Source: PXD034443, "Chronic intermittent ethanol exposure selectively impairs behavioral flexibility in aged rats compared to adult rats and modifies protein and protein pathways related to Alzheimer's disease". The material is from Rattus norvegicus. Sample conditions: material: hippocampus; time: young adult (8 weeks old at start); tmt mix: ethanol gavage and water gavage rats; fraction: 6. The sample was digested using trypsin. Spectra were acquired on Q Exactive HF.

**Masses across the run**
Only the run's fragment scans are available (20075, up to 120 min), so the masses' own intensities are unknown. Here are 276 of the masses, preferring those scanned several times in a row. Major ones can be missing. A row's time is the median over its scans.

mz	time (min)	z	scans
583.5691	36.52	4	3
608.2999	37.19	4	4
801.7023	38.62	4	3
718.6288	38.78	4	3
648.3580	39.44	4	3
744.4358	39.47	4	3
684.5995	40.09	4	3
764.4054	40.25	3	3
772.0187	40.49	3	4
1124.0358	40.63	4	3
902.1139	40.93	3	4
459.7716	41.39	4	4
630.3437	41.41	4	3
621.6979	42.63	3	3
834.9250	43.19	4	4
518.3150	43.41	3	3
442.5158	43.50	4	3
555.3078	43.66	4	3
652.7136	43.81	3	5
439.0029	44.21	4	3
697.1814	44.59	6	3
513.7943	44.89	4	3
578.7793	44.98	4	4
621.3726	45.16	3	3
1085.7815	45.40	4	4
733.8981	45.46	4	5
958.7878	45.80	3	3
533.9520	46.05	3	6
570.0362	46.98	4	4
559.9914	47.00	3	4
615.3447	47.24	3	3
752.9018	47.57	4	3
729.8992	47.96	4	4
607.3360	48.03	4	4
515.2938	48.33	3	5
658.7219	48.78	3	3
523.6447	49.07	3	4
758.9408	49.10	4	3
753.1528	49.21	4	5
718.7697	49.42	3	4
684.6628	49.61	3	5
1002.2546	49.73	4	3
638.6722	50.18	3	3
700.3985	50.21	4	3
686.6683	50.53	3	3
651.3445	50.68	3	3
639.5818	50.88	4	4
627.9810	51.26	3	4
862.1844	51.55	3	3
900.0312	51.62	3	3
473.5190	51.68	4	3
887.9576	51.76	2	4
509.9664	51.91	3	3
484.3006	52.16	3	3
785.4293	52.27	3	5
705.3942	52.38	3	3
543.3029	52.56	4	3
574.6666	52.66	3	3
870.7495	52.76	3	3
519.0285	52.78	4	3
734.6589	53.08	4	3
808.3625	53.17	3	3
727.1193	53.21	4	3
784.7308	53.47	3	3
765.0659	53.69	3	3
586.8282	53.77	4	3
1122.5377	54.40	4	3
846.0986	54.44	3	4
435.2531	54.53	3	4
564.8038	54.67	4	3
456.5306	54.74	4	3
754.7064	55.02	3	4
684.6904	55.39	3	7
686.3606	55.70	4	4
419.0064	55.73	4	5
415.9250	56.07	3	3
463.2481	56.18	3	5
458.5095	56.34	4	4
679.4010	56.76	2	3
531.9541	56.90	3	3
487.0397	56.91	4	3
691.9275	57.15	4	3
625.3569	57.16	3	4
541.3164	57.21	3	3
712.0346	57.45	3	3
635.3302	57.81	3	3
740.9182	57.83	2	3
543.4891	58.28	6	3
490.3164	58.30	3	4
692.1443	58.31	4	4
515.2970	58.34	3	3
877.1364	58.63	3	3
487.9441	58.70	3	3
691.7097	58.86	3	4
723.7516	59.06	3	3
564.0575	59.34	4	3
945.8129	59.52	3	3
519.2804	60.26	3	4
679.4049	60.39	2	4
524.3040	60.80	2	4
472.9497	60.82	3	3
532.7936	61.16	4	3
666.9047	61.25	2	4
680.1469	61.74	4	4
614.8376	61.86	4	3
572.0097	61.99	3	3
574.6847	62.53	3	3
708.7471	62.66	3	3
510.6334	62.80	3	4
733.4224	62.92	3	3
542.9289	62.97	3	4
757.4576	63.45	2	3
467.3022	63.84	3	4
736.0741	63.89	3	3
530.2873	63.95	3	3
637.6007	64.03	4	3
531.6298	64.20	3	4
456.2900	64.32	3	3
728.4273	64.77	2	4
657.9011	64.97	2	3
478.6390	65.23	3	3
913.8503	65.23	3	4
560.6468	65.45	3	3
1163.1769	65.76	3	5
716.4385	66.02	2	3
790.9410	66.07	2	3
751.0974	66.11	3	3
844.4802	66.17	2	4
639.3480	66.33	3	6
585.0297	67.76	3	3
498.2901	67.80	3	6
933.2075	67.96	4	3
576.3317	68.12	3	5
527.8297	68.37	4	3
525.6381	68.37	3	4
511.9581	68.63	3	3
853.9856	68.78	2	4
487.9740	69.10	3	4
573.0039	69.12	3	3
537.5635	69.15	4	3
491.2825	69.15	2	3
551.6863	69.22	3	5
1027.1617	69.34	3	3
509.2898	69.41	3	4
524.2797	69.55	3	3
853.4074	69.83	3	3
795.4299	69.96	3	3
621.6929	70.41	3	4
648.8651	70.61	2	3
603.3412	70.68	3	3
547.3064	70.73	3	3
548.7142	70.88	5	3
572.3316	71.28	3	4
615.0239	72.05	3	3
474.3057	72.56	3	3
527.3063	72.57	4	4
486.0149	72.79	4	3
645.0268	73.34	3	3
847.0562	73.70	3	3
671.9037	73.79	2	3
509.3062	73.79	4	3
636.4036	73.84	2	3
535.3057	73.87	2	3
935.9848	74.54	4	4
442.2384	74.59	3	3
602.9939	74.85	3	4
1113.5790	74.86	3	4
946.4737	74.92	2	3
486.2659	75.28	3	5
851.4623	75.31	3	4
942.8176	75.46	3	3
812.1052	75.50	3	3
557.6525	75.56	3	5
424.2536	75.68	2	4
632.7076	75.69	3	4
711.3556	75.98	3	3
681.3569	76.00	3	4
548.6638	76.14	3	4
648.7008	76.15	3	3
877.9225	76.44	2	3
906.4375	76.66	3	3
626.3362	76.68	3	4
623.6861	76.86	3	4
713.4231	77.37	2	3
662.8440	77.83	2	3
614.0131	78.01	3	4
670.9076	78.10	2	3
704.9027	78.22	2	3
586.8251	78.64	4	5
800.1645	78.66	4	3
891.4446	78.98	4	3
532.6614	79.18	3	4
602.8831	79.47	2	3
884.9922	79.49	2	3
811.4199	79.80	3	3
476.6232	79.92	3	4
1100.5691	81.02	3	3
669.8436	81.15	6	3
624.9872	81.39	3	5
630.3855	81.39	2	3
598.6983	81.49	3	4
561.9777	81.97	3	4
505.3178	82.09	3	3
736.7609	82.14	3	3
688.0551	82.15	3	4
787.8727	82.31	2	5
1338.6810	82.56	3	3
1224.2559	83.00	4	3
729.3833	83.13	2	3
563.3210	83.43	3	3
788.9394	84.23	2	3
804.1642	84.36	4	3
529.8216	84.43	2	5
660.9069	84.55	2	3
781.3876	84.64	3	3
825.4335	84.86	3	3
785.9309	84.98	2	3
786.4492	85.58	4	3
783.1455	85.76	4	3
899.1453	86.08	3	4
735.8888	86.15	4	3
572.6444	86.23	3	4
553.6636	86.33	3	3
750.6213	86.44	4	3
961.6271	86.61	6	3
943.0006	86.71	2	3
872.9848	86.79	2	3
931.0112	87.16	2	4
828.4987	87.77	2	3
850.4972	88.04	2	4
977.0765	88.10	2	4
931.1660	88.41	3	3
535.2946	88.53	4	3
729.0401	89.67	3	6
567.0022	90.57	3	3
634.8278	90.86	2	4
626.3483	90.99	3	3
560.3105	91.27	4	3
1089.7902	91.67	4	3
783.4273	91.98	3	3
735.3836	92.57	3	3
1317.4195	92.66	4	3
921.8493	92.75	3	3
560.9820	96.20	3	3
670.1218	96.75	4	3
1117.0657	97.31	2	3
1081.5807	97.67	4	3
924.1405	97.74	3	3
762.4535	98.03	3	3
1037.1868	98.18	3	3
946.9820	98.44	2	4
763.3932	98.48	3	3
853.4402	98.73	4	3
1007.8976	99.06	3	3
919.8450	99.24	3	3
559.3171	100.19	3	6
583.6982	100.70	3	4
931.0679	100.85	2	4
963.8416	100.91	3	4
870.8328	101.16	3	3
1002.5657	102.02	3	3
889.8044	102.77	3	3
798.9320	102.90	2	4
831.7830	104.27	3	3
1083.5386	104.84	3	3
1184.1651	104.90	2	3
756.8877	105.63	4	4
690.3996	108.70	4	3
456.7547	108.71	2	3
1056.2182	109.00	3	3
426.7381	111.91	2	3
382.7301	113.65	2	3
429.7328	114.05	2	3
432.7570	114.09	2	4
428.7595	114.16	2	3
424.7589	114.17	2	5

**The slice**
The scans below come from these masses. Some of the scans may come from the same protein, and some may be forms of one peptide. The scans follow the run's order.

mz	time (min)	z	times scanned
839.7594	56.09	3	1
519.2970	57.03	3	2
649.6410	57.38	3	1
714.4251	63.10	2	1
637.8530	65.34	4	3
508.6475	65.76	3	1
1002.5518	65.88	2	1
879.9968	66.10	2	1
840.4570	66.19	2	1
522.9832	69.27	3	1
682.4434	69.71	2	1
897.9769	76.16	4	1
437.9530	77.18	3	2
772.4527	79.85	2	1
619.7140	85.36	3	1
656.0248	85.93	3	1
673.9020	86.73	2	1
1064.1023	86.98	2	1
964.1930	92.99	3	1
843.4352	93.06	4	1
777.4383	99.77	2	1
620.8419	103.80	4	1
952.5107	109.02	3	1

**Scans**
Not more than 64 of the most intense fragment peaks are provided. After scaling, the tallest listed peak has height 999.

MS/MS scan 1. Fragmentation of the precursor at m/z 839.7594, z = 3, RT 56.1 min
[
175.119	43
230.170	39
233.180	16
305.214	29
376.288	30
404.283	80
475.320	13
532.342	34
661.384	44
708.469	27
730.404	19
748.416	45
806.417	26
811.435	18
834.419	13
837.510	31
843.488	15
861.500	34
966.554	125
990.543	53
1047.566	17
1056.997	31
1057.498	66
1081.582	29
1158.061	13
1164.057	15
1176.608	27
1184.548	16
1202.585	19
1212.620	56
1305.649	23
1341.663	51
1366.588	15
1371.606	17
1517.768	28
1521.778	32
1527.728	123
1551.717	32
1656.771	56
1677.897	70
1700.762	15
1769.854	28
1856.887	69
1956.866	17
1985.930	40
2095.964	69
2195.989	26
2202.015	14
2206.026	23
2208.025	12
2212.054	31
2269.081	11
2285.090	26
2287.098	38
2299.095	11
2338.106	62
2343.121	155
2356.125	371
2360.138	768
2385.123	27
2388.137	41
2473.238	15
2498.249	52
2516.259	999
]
Ions assigned:
ion	m/z
y1	175.119
y3	708.469
y4	837.510
y5	966.554
y6	1081.582
y7	1212.620
y8	1341.663
y10	1527.728
y11	1656.771
y12	1769.854
y13	1856.887
y14	1985.930
y15++	1057.498
b1	404.283
b2	532.342
b3	661.384
b4	748.416
b5	861.500
b6	990.543
b7	1047.566
b8	1176.608
b9	1305.649
b11	1551.717
y15-H2O	2095.964
b4-H2O	730.404
b5-H2O	843.488
a1	376.288
whole tag	305.214
Candidate: (+304.21)-VQESLEGEEMDEETK(+304.21)R
Confidence: firm
Source protein: Zinc finger FYVE domain-containing protein 1 (Zfyve1, D4A3T4)

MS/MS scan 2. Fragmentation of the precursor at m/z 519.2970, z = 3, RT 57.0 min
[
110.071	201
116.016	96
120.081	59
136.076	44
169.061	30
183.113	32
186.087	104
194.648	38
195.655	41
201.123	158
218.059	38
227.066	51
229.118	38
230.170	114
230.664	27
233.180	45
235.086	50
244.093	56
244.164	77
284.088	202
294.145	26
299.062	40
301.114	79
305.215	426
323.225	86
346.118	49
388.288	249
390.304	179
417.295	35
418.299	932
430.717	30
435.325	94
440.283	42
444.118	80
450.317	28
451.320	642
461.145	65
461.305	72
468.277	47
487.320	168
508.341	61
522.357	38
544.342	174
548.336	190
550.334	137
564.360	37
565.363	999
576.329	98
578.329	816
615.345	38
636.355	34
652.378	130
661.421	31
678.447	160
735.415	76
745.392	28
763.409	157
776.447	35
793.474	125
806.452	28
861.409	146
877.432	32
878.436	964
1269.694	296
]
Ions assigned:
ion	m/z
y1	451.320
y2	565.363
y3	678.447
y4	793.474
b1	418.299
b2	578.329
b4	763.409
b5	878.436
y2-NH3	548.336
y3-NH3	661.421
y4-NH3	776.447
b4-H2O	745.392
b5-NH3	861.409
a1	390.304
a2	550.334
a4	735.415
internal-GQ	186.087
internal-DL-CO	201.123
internal-C(+57.02)G	218.059
internal-DL	229.118
internal-QD	244.093
internal-GQD	301.114
internal-C(+57.02)GQ	346.118
internal-C(+57.02)GQD	461.145
whole tag	305.215
Candidate: (+304.21)-LC(+57.02)GQDLNK(+304.21)
Confidence: firm
Source protein: UDP-N-acetylglucosamine--dolichyl-phosphate N-acetylglucosaminephosphotransferase (Dpagt1, Q6P4Z8)

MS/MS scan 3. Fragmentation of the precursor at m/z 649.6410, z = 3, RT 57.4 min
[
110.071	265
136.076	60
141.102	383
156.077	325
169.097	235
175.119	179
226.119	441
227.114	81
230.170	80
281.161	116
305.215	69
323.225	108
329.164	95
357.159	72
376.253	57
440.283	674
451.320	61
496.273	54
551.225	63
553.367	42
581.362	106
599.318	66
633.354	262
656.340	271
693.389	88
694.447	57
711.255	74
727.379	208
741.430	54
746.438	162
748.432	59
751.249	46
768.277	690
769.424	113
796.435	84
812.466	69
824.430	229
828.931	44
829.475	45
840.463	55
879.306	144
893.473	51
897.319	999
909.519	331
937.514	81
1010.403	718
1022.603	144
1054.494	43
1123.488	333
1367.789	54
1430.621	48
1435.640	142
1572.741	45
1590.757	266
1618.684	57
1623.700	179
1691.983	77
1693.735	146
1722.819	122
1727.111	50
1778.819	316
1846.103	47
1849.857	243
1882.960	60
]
Ions assigned:
ion	m/z
y1	175.119
y4	551.225
y5	711.255
y6	768.277
y7	897.319
y8	1010.403
y9	1123.488
b5	824.430
b6	937.514
y6-NH3	751.249
y7-H2O	879.306
a5	796.435
a6	909.519
immonium Y	136.076
whole tag	305.215
Candidate: (+304.21)-PAGMYLLEGC(+57.02)SC(+57.02)ER
Confidence: firm
Source protein: Ras-specific guanine nucleotide-releasing factor 2 (Rasgrf2, Q99JE4)

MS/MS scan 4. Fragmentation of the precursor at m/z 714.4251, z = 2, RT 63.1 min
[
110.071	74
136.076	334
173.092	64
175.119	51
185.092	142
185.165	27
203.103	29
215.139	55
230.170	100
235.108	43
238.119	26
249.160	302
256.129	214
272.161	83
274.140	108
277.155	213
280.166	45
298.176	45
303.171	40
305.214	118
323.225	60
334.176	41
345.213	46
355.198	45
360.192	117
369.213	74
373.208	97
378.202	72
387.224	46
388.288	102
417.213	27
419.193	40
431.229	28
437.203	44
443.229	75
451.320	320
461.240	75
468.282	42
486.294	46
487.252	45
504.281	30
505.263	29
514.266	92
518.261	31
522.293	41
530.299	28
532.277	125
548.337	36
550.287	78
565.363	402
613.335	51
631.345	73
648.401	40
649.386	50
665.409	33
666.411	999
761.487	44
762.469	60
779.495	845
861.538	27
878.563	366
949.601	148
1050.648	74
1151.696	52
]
Ions assigned:
ion	m/z
y1	451.320
y2	565.363
y3	666.411
y4	779.495
y5	878.563
y6	949.601
y7	1050.648
y8	1151.696
b2	277.155
b3	378.202
b5	550.287
y2-NH3	548.337
y3-H2O	648.401
y3-NH3	649.386
y4-H2O	761.487
y4-NH3	762.469
y5-NH3	861.538
b3-H2O	360.192
b4-H2O	461.240
b5-H2O	532.277
b6-H2O	631.345
a2	249.160
a5	522.293
internal-TA	173.092
internal-TT-H2O	185.092
internal-TT	203.103
internal-LT	215.139
internal-TTA-H2O	256.129
internal-TAV	272.161
internal-TTA	274.140
internal-TTAV	373.208
internal-LTTA	387.224
immonium Y	136.076
whole tag	305.214
Candidate: YLTTAVITNK(+304.21)
Confidence: firm
Source protein: Eukaryotic translation initiation factor 3 subunit E (Eif3e, Q641X8)

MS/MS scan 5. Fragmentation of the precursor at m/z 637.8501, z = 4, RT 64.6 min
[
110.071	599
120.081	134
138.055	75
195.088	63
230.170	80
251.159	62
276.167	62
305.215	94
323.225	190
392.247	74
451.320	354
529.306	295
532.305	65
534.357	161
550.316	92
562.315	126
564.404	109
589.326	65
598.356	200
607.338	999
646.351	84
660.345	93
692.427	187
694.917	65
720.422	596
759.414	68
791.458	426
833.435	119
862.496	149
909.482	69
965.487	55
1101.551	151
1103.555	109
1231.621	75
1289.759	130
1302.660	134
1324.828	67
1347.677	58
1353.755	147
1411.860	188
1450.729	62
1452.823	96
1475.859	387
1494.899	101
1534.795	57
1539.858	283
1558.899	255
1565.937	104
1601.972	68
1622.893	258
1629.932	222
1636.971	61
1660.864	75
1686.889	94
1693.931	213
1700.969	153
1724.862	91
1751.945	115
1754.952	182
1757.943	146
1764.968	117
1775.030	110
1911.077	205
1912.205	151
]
Ions assigned:
ion	m/z
y1	451.320
y2	598.356
y11	1686.889
y12	1757.943
b1	392.247
b3	550.316
b4	607.338
b5	720.422
b6	791.458
b7	862.496
b14	1724.862
y2-CH4SO	534.357
y11-CH4SO	1622.893
y12-CH4SO	1693.931
y13-CH4SO	1764.968
b3-H2O	532.305
b4-H2O	589.326
a5	692.427
whole tag	305.215
Candidate: (+304.21)-SGTGIAAMSVM(+31.99)RPELIM(+15.99)K(+304.21)
Confidence: tentative
Alternative assignments: (+304.21)-SGTGIAAM(+31.99)SVMRPELIM(+15.99)K(+304.21) (speculative)
Positional isomers that this scan does not fully resolve.
Source protein: V-type proton ATPase 16 kDa proteolipid subunit c (Atp6v0c, P63081)

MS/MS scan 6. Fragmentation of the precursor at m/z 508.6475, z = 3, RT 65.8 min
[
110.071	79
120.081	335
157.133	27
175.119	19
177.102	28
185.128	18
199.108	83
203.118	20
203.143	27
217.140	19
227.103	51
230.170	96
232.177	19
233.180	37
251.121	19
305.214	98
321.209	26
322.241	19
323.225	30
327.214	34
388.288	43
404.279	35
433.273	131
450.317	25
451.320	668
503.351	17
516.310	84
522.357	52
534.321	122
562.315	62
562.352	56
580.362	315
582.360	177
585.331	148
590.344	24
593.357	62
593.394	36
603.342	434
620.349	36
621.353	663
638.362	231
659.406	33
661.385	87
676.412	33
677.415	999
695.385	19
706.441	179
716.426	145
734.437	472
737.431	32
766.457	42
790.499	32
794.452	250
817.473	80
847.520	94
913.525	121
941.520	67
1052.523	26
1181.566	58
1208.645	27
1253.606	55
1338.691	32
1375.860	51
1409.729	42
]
Ions assigned:
ion	m/z
y1	451.320
y2	580.362
y3	677.415
y4	790.499
b1	433.273
b2	534.321
b3	621.353
b4	734.437
b5	847.520
y2-H2O	562.352
y3-H2O	659.406
b2-H2O	516.310
b3-H2O	603.342
b4-H2O	716.426
a3	593.357
a4	706.441
internal-PE-CO	199.108
internal-PE	227.103
whole tag	305.214
Candidate: (+304.21)-QTSILPEK(+304.21)
Confidence: firm
Source protein: Tripartite motif-containing protein 2 (Trim2, D3ZQG6)

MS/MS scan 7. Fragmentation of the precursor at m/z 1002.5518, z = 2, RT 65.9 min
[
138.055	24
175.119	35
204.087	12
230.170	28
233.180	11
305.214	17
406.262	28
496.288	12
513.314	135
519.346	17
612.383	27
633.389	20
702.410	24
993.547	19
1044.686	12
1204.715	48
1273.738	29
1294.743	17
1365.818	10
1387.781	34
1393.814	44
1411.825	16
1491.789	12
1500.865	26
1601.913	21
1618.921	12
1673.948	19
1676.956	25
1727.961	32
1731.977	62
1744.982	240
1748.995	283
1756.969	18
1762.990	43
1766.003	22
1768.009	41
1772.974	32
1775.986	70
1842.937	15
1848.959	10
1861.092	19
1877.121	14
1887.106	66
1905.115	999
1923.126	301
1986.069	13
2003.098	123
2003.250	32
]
Ions assigned:
ion	m/z
y1	175.119
y4	513.314
y5	612.383
y6	1044.686
y7	1204.715
b1	406.262
b2	519.346
b3	633.389
b7	1491.789
y4-NH3	496.288
y8-H3PO4	1273.738
y9-H3PO4	1387.781
y10-H3PO4	1500.865
b4-H3PO4	702.410
b6-H3PO4	1294.743
b7-H3PO4	1393.814
b9-H3PO4	1618.921
p-H2O++	993.547
whole tag	305.214
Candidate: (+304.21)-TLNS(+79.97)C(+57.02)K(+304.21)VPQIR
Confidence: firm
Source protein: Ras-specific guanine nucleotide-releasing factor 2 (Rasgrf2, Q99JE4)

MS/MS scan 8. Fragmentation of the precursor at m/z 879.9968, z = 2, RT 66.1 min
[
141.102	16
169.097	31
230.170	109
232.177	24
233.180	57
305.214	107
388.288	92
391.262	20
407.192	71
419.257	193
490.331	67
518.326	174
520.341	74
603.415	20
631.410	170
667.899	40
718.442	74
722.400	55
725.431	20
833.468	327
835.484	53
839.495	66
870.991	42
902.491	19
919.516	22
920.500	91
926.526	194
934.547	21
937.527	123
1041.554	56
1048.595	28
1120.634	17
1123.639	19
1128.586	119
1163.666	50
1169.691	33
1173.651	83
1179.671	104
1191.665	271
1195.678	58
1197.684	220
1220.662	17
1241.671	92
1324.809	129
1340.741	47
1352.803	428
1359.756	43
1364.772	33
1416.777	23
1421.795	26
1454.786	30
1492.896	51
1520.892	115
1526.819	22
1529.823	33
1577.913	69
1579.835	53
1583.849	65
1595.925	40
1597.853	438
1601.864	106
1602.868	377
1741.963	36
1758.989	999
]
Ions assigned:
ion	m/z
y4	407.192
y5	839.495
y6	926.526
y7	1041.554
y8	1128.586
y9	1241.671
y10	1340.741
b1	419.257
b2	518.326
b3	631.410
b4	718.442
b5	833.468
b6	920.500
b7	1352.803
b8++	725.431
b9	1520.892
b10	1577.913
b6-H2O	902.491
b7-H2O++	667.899
a1	391.262
a2	490.331
a3	603.415
a7	1324.809
a9	1492.896
p-H2O++	870.991
p	1758.989
internal-SDSK(+304.21)	722.400
whole tag	305.214
Candidate: (+304.21)-NVLSDSK(+304.21)PAGY
Confidence: firm
Source protein: Coronin-1B (Coro1b, O89046)

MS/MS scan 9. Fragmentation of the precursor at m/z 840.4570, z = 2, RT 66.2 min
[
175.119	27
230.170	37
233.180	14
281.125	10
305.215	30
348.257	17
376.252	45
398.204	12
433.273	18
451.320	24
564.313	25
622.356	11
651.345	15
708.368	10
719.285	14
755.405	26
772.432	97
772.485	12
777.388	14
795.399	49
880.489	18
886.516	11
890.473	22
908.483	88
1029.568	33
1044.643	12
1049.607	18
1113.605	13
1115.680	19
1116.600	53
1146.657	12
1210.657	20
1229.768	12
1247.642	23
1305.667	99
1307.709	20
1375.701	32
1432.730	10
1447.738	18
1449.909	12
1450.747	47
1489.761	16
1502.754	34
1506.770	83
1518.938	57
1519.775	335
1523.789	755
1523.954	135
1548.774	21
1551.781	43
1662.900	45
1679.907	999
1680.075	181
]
Ions assigned:
ion	m/z
y1	175.119
y8	772.432
y11	1029.568
y12	1116.600
y13	1247.642
b1	376.252
b2	433.273
b3	564.313
b4	651.345
b5	708.368
b6	795.399
b7	908.483
b12	1305.667
y8-NH3	755.405
b6-H2O	777.388
b7-H2O	890.473
a1	348.257
a7	880.489
p	1679.907
whole tag	305.215
Candidate: (+304.21)-AGMSGSLPGGSVISR
Confidence: firm
Source protein: Diacylglycerol kinase (Dgkd, A0ABK0M875)

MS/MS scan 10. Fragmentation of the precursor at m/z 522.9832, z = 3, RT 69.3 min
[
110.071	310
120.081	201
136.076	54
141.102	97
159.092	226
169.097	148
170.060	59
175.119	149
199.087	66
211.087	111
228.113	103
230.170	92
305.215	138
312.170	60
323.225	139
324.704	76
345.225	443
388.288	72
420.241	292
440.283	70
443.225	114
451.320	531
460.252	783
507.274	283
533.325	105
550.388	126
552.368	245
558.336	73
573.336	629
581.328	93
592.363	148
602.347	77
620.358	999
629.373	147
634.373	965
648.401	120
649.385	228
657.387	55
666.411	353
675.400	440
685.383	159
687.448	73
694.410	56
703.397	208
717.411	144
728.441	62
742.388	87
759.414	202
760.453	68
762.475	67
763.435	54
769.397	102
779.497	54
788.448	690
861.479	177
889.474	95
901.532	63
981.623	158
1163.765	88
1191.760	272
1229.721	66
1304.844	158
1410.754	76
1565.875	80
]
Ions assigned:
ion	m/z
y1	451.320
y2	552.368
y3	666.411
y4	779.497
b1	420.241
b2	507.274
b3	620.358
b4	717.411
b5	788.448
b6	901.532
y3-H2O	648.401
y3-NH3	649.385
y3-H2O++	324.704
y4-NH3	762.475
b3-H2O	602.347
a3	592.363
a5	760.453
whole tag	305.215
Candidate: (+304.21)-DSLPALNTK(+304.21)
Confidence: firm
Source protein: Diacylglycerol kinase (Dgkd, A0ABK0M875)

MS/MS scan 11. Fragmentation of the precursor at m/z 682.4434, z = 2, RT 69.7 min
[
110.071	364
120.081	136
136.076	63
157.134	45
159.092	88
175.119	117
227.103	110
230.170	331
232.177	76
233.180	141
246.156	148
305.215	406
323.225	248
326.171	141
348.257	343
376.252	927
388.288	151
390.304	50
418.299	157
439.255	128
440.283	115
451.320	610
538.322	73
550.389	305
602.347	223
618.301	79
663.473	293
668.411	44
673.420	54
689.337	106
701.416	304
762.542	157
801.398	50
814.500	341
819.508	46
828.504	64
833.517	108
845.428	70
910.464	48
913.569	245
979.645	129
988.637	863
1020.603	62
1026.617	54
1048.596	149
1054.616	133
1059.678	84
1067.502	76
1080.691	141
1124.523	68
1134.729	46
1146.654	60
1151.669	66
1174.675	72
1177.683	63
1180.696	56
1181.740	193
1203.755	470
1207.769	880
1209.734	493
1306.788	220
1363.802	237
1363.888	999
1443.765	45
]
Ions assigned:
ion	m/z
y1	451.320
y2	550.389
y3	663.473
y4	762.542
y6	988.637
b1	376.252
b3	602.347
b4	701.416
b5	814.500
b6	913.569
a1	348.257
a4	673.420
p	1363.888
internal-PEV	326.171
internal-PEVL	439.255
internal-PEVLV	538.322
whole tag	305.215
Candidate: (+304.21)-APEVLVK(+304.21)
Confidence: good
Source protein: Serine/threonine-protein phosphatase 1 regulatory subunit 10 (Ppp1r10, O55000)

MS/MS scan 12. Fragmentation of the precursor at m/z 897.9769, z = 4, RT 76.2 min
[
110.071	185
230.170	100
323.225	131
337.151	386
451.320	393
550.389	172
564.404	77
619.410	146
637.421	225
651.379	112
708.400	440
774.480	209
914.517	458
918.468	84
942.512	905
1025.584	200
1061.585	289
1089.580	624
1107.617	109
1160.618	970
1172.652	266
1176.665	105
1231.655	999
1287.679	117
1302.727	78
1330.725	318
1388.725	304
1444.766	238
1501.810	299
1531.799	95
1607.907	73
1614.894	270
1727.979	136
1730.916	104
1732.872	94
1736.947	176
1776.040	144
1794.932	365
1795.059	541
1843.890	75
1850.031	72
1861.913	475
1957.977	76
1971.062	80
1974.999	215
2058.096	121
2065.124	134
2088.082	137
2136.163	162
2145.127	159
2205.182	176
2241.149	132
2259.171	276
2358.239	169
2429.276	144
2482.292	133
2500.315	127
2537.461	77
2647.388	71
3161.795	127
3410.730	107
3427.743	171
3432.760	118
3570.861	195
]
Ions assigned:
ion	m/z
y1	451.320
y2	550.389
y3	637.421
y4	774.480
y6	1025.584
y7	1172.652
y8	1287.679
y9	1388.725
y10	1501.810
y11	1614.894
y12	1727.979
y14	1971.062
y15	2058.096
y16	2145.127
y17	2259.171
y18	2358.239
y19	2429.276
y20	2500.315
y21	2647.388
b3	651.379
b4	708.400
b6	942.512
b7	1089.580
b8	1160.618
b9	1231.655
b10	1330.725
b11	1444.766
b12	1531.799
b14	1732.872
b15	1861.913
b16	1974.999
b17	2088.082
y3-H2O	619.410
y17-H2O	2241.149
y20-H2O	2482.292
b16-NH3	1957.977
a6	914.517
a7	1061.585
a10	1302.727
immonium H	110.071
Candidate: (+304.21)-QFAGPHFAAVNSSNEIIITDFHNHSVK(+304.21)
Confidence: firm
Source protein: Tripartite motif-containing protein 2 (Trim2, D3ZQG6)

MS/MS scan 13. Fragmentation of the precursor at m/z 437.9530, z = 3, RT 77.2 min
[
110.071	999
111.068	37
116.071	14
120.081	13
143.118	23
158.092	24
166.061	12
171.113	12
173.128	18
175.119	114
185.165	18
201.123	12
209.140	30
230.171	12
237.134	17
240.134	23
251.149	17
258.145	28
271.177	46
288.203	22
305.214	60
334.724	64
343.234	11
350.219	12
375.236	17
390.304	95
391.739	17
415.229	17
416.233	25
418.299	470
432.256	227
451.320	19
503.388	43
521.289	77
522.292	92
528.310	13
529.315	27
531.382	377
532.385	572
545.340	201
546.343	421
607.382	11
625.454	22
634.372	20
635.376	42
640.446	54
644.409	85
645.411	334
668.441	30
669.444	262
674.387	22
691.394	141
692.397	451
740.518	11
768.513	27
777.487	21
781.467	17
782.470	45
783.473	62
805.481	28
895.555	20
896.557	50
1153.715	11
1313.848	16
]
Ions assigned:
ion	m/z
y1	175.119
y2	288.203
y3	375.236
y4	432.256
y5	545.340
y6	644.409
y7	781.467
b1	418.299
b2	531.382
b3	668.441
b3++	334.724
y1-NH3	158.092
y2-NH3	271.177
y4-NH3	415.229
y5-NH3	528.310
a1	390.304
a2	503.388
a3	640.446
internal-LG-CO	143.118
internal-LG	171.113
internal-SI-CO	173.128
internal-SI	201.123
internal-HV-CO	209.140
internal-HV	237.134
internal-LGS-H2O	240.134
internal-LH	251.149
internal-LGS	258.145
internal-LHV	350.219
immonium H	110.071
whole tag	305.214
Candidate: (+304.21)-ILHVLGSIR
Confidence: firm
Source protein: Actin related protein 10 (Actr10, A0A8I6A8R4)

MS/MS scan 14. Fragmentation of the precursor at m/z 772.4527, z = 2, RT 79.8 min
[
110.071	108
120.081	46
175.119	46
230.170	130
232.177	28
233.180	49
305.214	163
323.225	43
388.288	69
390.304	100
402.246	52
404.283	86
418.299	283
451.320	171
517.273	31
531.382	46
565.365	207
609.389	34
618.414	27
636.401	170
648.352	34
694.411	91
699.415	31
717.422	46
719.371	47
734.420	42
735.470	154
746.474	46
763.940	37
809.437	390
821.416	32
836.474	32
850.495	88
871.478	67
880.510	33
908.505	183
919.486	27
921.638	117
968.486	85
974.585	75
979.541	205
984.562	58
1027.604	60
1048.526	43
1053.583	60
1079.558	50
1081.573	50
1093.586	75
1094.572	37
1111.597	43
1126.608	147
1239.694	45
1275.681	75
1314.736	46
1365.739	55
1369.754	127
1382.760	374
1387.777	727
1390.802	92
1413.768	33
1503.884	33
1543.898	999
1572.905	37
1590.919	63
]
Ions assigned:
ion	m/z
y1	451.320
y3	636.401
y4	735.470
y5	850.495
y7	1126.608
b1	418.299
b2	565.365
b3	694.411
b4	809.437
b5	908.505
b6	979.541
b7	1093.586
a1	390.304
a5	880.510
p-NH3++	763.940
p	1543.898
immonium F	120.081
whole tag	305.214
Candidate: (+304.21)-LFEDVANK(+304.21)
Confidence: firm
Source protein: Ubiquitin carboxyl-terminal hydrolase 47 (Usp47, A0A8I6A571)

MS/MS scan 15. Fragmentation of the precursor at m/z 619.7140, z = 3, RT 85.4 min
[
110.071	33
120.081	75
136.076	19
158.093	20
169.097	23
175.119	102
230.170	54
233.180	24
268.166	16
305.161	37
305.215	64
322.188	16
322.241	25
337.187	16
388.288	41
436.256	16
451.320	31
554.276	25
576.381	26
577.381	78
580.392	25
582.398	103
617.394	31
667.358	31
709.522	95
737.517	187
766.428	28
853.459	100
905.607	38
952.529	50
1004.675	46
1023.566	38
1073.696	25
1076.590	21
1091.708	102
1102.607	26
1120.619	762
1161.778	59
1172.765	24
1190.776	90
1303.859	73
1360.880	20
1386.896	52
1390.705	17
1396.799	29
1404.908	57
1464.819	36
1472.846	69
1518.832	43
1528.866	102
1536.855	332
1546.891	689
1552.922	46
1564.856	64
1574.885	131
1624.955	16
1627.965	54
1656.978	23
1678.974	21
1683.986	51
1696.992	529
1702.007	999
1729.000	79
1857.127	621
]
Ions assigned:
ion	m/z
y1	175.119
y2	322.188
y4	554.276
y5	667.358
y6	766.428
y7	853.459
y8	952.529
y9	1023.566
y10	1120.619
b1	737.517
b3	905.607
b4	1004.675
b5	1091.708
b6	1190.776
b7	1303.859
b8	1404.908
y1-NH3	158.093
y2-NH3	305.161
y10-H2O	1102.607
b5-H2O	1073.696
b6-H2O	1172.765
b8-H2O	1386.896
a1	709.522
p	1857.127
internal-PAV	268.166
immonium F	120.081
whole tag	305.215
Candidate: (+304.21)-K(+304.21)PAVSVLTMFR
Confidence: firm
Source protein: P-type phospholipid transporter (Abcb1a, A0A9K3Y745)

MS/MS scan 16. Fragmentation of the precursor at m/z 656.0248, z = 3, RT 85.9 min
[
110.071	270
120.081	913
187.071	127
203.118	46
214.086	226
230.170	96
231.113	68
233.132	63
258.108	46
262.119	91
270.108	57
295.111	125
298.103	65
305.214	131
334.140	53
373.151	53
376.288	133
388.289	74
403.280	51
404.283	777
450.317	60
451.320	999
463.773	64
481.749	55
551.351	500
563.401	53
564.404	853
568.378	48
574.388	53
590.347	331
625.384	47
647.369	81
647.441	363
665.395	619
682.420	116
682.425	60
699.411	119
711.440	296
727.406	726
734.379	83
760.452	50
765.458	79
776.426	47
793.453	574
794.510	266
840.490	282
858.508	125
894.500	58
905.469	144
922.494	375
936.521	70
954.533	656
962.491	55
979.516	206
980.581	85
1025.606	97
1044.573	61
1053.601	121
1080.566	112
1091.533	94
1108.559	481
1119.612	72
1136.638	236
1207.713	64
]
Ions assigned:
ion	m/z
y1	451.320
y2	564.404
y3	711.440
y4	858.508
y6	1044.573
b1	404.283
b2	551.351
b3	665.395
b4	793.453
b5	922.494
b6	979.516
b7	1108.559
y3-CH4SO	647.441
y4-CH4SO	794.510
b4-NH3	776.426
b5-NH3	905.469
b6-NH3	962.491
b7-NH3	1091.533
a1	376.288
a4	765.458
a5	894.500
a7	1080.566
internal-EG	187.071
internal-QE	258.108
internal-FN	262.119
internal-FM(+15.99)	295.111
internal-GEF	334.140
immonium F	120.081
whole tag	305.214
Candidate: (+304.21)-VFNQEGEFM(+15.99)LK(+304.21)
Confidence: firm
Source protein: Tripartite motif-containing protein 2 (Trim2, D3ZQG6)

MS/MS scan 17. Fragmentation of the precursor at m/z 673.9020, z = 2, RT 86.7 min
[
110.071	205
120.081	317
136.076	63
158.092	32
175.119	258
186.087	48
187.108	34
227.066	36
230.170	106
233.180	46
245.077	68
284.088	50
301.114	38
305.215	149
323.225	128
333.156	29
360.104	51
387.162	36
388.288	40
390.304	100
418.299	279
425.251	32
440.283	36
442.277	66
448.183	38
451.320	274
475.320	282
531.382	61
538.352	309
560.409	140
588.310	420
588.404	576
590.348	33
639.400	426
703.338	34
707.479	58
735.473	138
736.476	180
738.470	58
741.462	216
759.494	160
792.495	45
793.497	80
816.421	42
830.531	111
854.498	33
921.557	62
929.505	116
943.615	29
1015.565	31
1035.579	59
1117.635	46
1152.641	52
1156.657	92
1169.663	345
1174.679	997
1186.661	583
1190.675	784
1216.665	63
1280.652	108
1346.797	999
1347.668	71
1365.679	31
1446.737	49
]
Ions assigned:
ion	m/z
y1	175.119
y5	588.310
y6	703.338
y7	816.421
y8	929.505
b1	418.299
b2	531.382
b4	759.494
b5	830.531
b6	943.615
y1-NH3	158.092
y3-NH3	387.162
a1	390.304
p	1346.797
whole tag	305.215
Candidate: (+304.21)-IILDAINDR
Confidence: firm
Source protein: YLP motif-containing protein 1 (Ylpm1, P0CB49)

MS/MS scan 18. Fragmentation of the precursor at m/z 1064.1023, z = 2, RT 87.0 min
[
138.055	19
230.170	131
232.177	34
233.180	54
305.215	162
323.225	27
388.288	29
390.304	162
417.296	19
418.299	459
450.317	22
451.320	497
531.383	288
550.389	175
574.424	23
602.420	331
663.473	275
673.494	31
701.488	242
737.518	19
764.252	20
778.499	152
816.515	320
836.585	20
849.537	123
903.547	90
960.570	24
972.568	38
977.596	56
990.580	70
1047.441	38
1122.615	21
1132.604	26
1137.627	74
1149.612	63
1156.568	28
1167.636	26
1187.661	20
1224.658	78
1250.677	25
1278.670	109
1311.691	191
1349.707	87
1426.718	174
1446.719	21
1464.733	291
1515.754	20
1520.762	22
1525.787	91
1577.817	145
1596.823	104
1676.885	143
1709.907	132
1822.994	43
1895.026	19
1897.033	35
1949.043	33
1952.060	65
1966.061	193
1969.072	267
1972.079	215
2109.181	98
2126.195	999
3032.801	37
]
Ions assigned:
ion	m/z
y1	451.320
y2	550.389
y3	663.473
y4	778.499
y5	849.537
y6	977.596
y7	1137.627
y8	1224.658
y9	1311.691
y10	1426.718
y11	1525.787
y12	1596.823
y13	1709.907
b1	418.299
b2	531.383
b3	602.420
b4	701.488
b5	816.515
b6	903.547
b7	990.580
b9	1278.670
b10	1349.707
b11	1464.733
b12	1577.817
b13	1676.885
y6-NH3	960.570
b7-H2O	972.568
b8-H2O	1132.604
b11-H2O	1446.719
a1	390.304
a3	574.424
a4	673.494
a9	1250.677
whole tag	305.215
Candidate: (+304.21)-ILAVDSSC(+57.02)QADLVK(+304.21)
Confidence: firm
Source protein: Regulatory associated protein of MTOR, complex 1 (Rptor, D3ZDU2)

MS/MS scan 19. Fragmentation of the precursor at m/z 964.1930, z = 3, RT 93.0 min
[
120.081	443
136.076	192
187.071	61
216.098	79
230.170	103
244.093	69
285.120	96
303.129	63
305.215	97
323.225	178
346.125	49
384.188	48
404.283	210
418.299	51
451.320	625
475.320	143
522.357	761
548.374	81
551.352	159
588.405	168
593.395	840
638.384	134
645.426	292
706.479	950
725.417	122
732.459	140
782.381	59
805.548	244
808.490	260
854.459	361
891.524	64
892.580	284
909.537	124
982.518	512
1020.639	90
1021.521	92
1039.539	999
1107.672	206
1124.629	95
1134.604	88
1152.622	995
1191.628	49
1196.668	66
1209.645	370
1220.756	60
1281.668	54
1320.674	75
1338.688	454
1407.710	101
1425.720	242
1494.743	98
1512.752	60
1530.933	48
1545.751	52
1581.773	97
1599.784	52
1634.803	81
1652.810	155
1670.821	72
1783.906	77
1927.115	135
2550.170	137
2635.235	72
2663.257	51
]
Ions assigned:
ion	m/z
y1	451.320
y2	522.357
y3	593.395
y4	706.479
y5	805.548
y6	892.580
y7	1020.639
y8	1107.672
y9	1220.756
b1	404.283
b2	551.352
b3	638.384
b4	725.417
b5	854.459
b6	982.518
b7	1039.539
b8	1152.622
b9	1209.645
b10	1338.688
b11	1425.720
b12	1512.752
b13	1599.784
b14	1670.821
b15	1783.906
b7-H2O	1021.521
b8-H2O	1134.604
b9-H2O	1191.628
b10-H2O	1320.674
b11-H2O	1407.710
b12-H2O	1494.743
b13-H2O	1581.773
b14-H2O	1652.810
a8	1124.629
internal-GE	187.071
internal-SQ	216.098
internal-SQS-H2O	285.120
internal-SQS	303.129
immonium F	120.081
whole tag	305.215
Candidate: (+304.21)-VFSSEQGLGESSSALSQSVIAAK(+304.21)
Confidence: firm
Source protein: YLP motif-containing protein 1 (Ylpm1, P0CB49)

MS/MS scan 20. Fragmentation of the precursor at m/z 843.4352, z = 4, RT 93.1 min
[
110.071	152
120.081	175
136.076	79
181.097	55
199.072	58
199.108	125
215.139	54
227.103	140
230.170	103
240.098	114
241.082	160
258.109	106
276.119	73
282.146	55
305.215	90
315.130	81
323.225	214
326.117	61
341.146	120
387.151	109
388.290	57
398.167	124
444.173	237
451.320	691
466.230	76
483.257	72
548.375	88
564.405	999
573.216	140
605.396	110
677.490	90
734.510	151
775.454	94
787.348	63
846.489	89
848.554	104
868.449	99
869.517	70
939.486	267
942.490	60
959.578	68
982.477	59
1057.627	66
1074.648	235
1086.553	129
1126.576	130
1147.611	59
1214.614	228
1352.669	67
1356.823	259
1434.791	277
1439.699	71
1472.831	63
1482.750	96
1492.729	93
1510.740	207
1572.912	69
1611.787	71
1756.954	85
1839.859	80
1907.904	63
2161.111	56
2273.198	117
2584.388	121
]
Ions assigned:
ion	m/z
y1	451.320
y2	564.405
y3	677.490
y4	734.510
y5	848.554
y7	1074.648
y18	2273.198
y21	2584.388
b3	387.151
b4	444.173
b5	573.216
b7	787.348
y6-H2O	959.578
y7-NH3	1057.627
b2-H2O	241.082
internal-EQG	315.130
internal-PEN	341.146
internal-PENG	398.167
whole tag	305.215
Candidate: (+42.01)-SEQGELTPTILEEGRTEPESAPENGILK(+304.21)
Confidence: good
Source protein: cAMP regulated phosphoprotein 21 (Arpp21, A0A0G2JVX9)

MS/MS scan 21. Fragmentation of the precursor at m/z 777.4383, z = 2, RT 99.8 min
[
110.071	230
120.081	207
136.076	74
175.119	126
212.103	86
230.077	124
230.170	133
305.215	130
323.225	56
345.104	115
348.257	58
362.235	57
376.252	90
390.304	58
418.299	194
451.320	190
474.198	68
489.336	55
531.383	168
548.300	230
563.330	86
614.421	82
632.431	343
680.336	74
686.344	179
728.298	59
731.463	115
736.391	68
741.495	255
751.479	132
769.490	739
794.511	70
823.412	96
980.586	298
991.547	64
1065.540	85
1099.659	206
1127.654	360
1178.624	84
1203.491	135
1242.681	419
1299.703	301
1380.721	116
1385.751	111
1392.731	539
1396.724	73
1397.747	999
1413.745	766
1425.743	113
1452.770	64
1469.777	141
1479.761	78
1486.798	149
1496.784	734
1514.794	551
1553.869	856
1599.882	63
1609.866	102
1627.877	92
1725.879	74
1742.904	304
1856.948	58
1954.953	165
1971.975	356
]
Ions assigned:
ion	m/z
y1	175.119
y4	563.330
y6	823.412
y8	1065.540
y9	1178.624
b1	376.252
b2	489.336
b4	731.463
b6	991.547
a1	348.257
p	1553.869
immonium F	120.081
whole tag	305.215
Candidate: (+304.21)-AILEMEQFIR
Confidence: good
Source protein: Non-structural maintenance of chromosomes element 1 homolog (Nsmce1, Q499U6)

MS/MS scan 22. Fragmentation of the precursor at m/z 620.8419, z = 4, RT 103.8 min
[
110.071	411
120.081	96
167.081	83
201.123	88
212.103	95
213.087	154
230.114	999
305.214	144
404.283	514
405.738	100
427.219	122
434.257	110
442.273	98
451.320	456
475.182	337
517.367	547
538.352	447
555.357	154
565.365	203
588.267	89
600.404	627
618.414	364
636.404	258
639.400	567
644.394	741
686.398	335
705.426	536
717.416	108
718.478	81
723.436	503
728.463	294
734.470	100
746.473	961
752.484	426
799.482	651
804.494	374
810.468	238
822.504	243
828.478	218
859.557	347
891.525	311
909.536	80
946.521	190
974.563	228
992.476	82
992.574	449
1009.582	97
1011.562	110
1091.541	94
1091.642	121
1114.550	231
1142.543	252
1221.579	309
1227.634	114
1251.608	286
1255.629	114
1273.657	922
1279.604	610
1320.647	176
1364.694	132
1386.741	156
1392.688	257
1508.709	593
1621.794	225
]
Ions assigned:
ion	m/z
y1	451.320
b1	442.273
b2	555.357
b3	686.398
b4	799.482
b6	1011.562
b8	1273.657
b9	1386.741
immonium H	110.071
immonium F	120.081
whole tag	305.214
Candidate: (+304.21)-HLMLPDFDLLEDIGN(+0.98)K(+304.21) selected as M+1
Confidence: fair
Alternative assignments: (+304.21)-HLMLPDFDLLEDIGNK(+304.21) selected as M+2 (speculative)
A deamidated peptide is hard to tell from a heavier isotope of the unmodified one.
Source protein: X-ray repair cross complementing 5 (Xrcc5, A0ABK0LB79)

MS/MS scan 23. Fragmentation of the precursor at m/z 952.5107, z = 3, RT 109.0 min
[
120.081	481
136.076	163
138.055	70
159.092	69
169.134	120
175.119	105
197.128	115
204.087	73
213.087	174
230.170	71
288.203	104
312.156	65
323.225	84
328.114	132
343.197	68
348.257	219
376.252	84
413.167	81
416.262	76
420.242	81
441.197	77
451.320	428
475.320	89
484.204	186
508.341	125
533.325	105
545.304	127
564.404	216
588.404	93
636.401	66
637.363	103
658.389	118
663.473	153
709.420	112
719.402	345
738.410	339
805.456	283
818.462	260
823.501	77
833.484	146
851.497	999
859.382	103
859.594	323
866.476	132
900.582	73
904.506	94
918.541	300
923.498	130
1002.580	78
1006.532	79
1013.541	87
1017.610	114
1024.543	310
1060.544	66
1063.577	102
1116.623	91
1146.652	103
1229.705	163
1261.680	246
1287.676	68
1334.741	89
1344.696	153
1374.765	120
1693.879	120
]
Ions assigned:
ion	m/z
y1	175.119
y3	416.262
y4	545.304
y5	658.389
y6	805.456
y7	918.541
y8	1017.610
y9	1146.652
y10	1261.680
y11	1374.765
y14	1693.879
b1	376.252
b3	637.363
b4	738.410
b5	851.497
b7	1063.577
b5-H2O	833.484
a1	348.257
a5	823.501
internal-PD	213.087
internal-PDV	312.156
internal-PDVGD	484.204
immonium F	120.081
Candidate: (+304.21)-ANFTLPDVGDFLDEVLFIELQR
Confidence: firm
Source protein: Heterogeneous nuclear ribonucleoprotein U-like 1 (Hnrnpul1, D4A962)

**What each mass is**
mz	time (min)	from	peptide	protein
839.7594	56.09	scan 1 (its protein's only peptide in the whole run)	(+304.21)-VQESLEGEEMDEETK(+304.21)R	Zfyve1 (rests on one peptide)
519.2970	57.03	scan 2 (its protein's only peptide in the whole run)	(+304.21)-LC(+57.02)GQDLNK(+304.21)	Dpagt1 (rests on one peptide)
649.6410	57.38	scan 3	(+304.21)-PAGMYLLEGC(+57.02)SC(+57.02)ER	Rasgrf2
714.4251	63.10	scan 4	YLTTAVITNK(+304.21)	Eif3e
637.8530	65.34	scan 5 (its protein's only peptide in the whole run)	(+304.21)-SGTGIAAMSVM(+31.99)RPELIM(+15.99)K(+304.21) (site uncertain)	Atp6v0c (rests on one peptide)
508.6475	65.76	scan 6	(+304.21)-QTSILPEK(+304.21)	Trim2
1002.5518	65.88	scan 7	(+304.21)-TLNS(+79.97)C(+57.02)K(+304.21)VPQIR	Rasgrf2
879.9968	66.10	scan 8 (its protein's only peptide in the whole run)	(+304.21)-NVLSDSK(+304.21)PAGY	Coro1b (rests on one peptide)
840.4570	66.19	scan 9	(+304.21)-AGMSGSLPGGSVISR	Dgkd
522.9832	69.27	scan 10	(+304.21)-DSLPALNTK(+304.21)	Dgkd
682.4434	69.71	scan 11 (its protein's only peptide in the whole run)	(+304.21)-APEVLVK(+304.21)	Ppp1r10 (rests on one peptide)
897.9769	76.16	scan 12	(+304.21)-QFAGPHFAAVNSSNEIIITDFHNHSVK(+304.21)	Trim2
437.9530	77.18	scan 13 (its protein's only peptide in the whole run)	(+304.21)-ILHVLGSIR	Actr10 (rests on one peptide)
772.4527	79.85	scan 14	(+304.21)-LFEDVANK(+304.21)	Usp47
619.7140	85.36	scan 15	(+304.21)-K(+304.21)PAVSVLTMFR	Abcb1a
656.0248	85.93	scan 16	(+304.21)-VFNQEGEFM(+15.99)LK(+304.21)	Trim2
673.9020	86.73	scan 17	(+304.21)-IILDAINDR	Ylpm1
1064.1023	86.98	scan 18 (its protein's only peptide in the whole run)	(+304.21)-ILAVDSSC(+57.02)QADLVK(+304.21)	Rptor (rests on one peptide)
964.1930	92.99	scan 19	(+304.21)-VFSSEQGLGESSSALSQSVIAAK(+304.21)	Ylpm1
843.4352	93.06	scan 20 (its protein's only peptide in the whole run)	(+42.01)-SEQGELTPTILEEGRTEPESAPENGILK(+304.21)	Arpp21 (rests on one peptide)
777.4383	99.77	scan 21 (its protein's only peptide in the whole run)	(+304.21)-AILEMEQFIR	Nsmce1 (rests on one peptide)
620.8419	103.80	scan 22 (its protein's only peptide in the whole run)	(+304.21)-HLMLPDFDLLEDIGN(+0.98)K(+304.21) selected as M+1 (uncertain)	Xrcc5 (rests on one peptide)
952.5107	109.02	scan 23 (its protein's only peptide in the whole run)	(+304.21)-ANFTLPDVGDFLDEVLFIELQR	Hnrnpul1 (rests on one peptide)

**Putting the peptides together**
- Scans 3 and 7: 2 peptides of Ras-specific guanine nucleotide-releasing factor 2 (Rasgrf2, Q99JE4). These scans cover residues 62-75 and 630-640 of its 1190 residues.
- Scans 6, 12 and 16: 3 peptides of Tripartite motif-containing protein 2 (Trim2, D3ZQG6). These scans cover residues 65-72 and 621-658 of its 744 residues.
- Scans 9 and 10: 2 peptides of Diacylglycerol kinase (Dgkd, A0ABK0M875). These scans cover residues 778-786 and 794-808 of its 1286 residues.
- Scans 17 and 19: 2 peptides of YLP motif-containing protein 1 (Ylpm1, P0CB49). These scans cover residues 653-675 and 1159-1167 of its 1376 residues.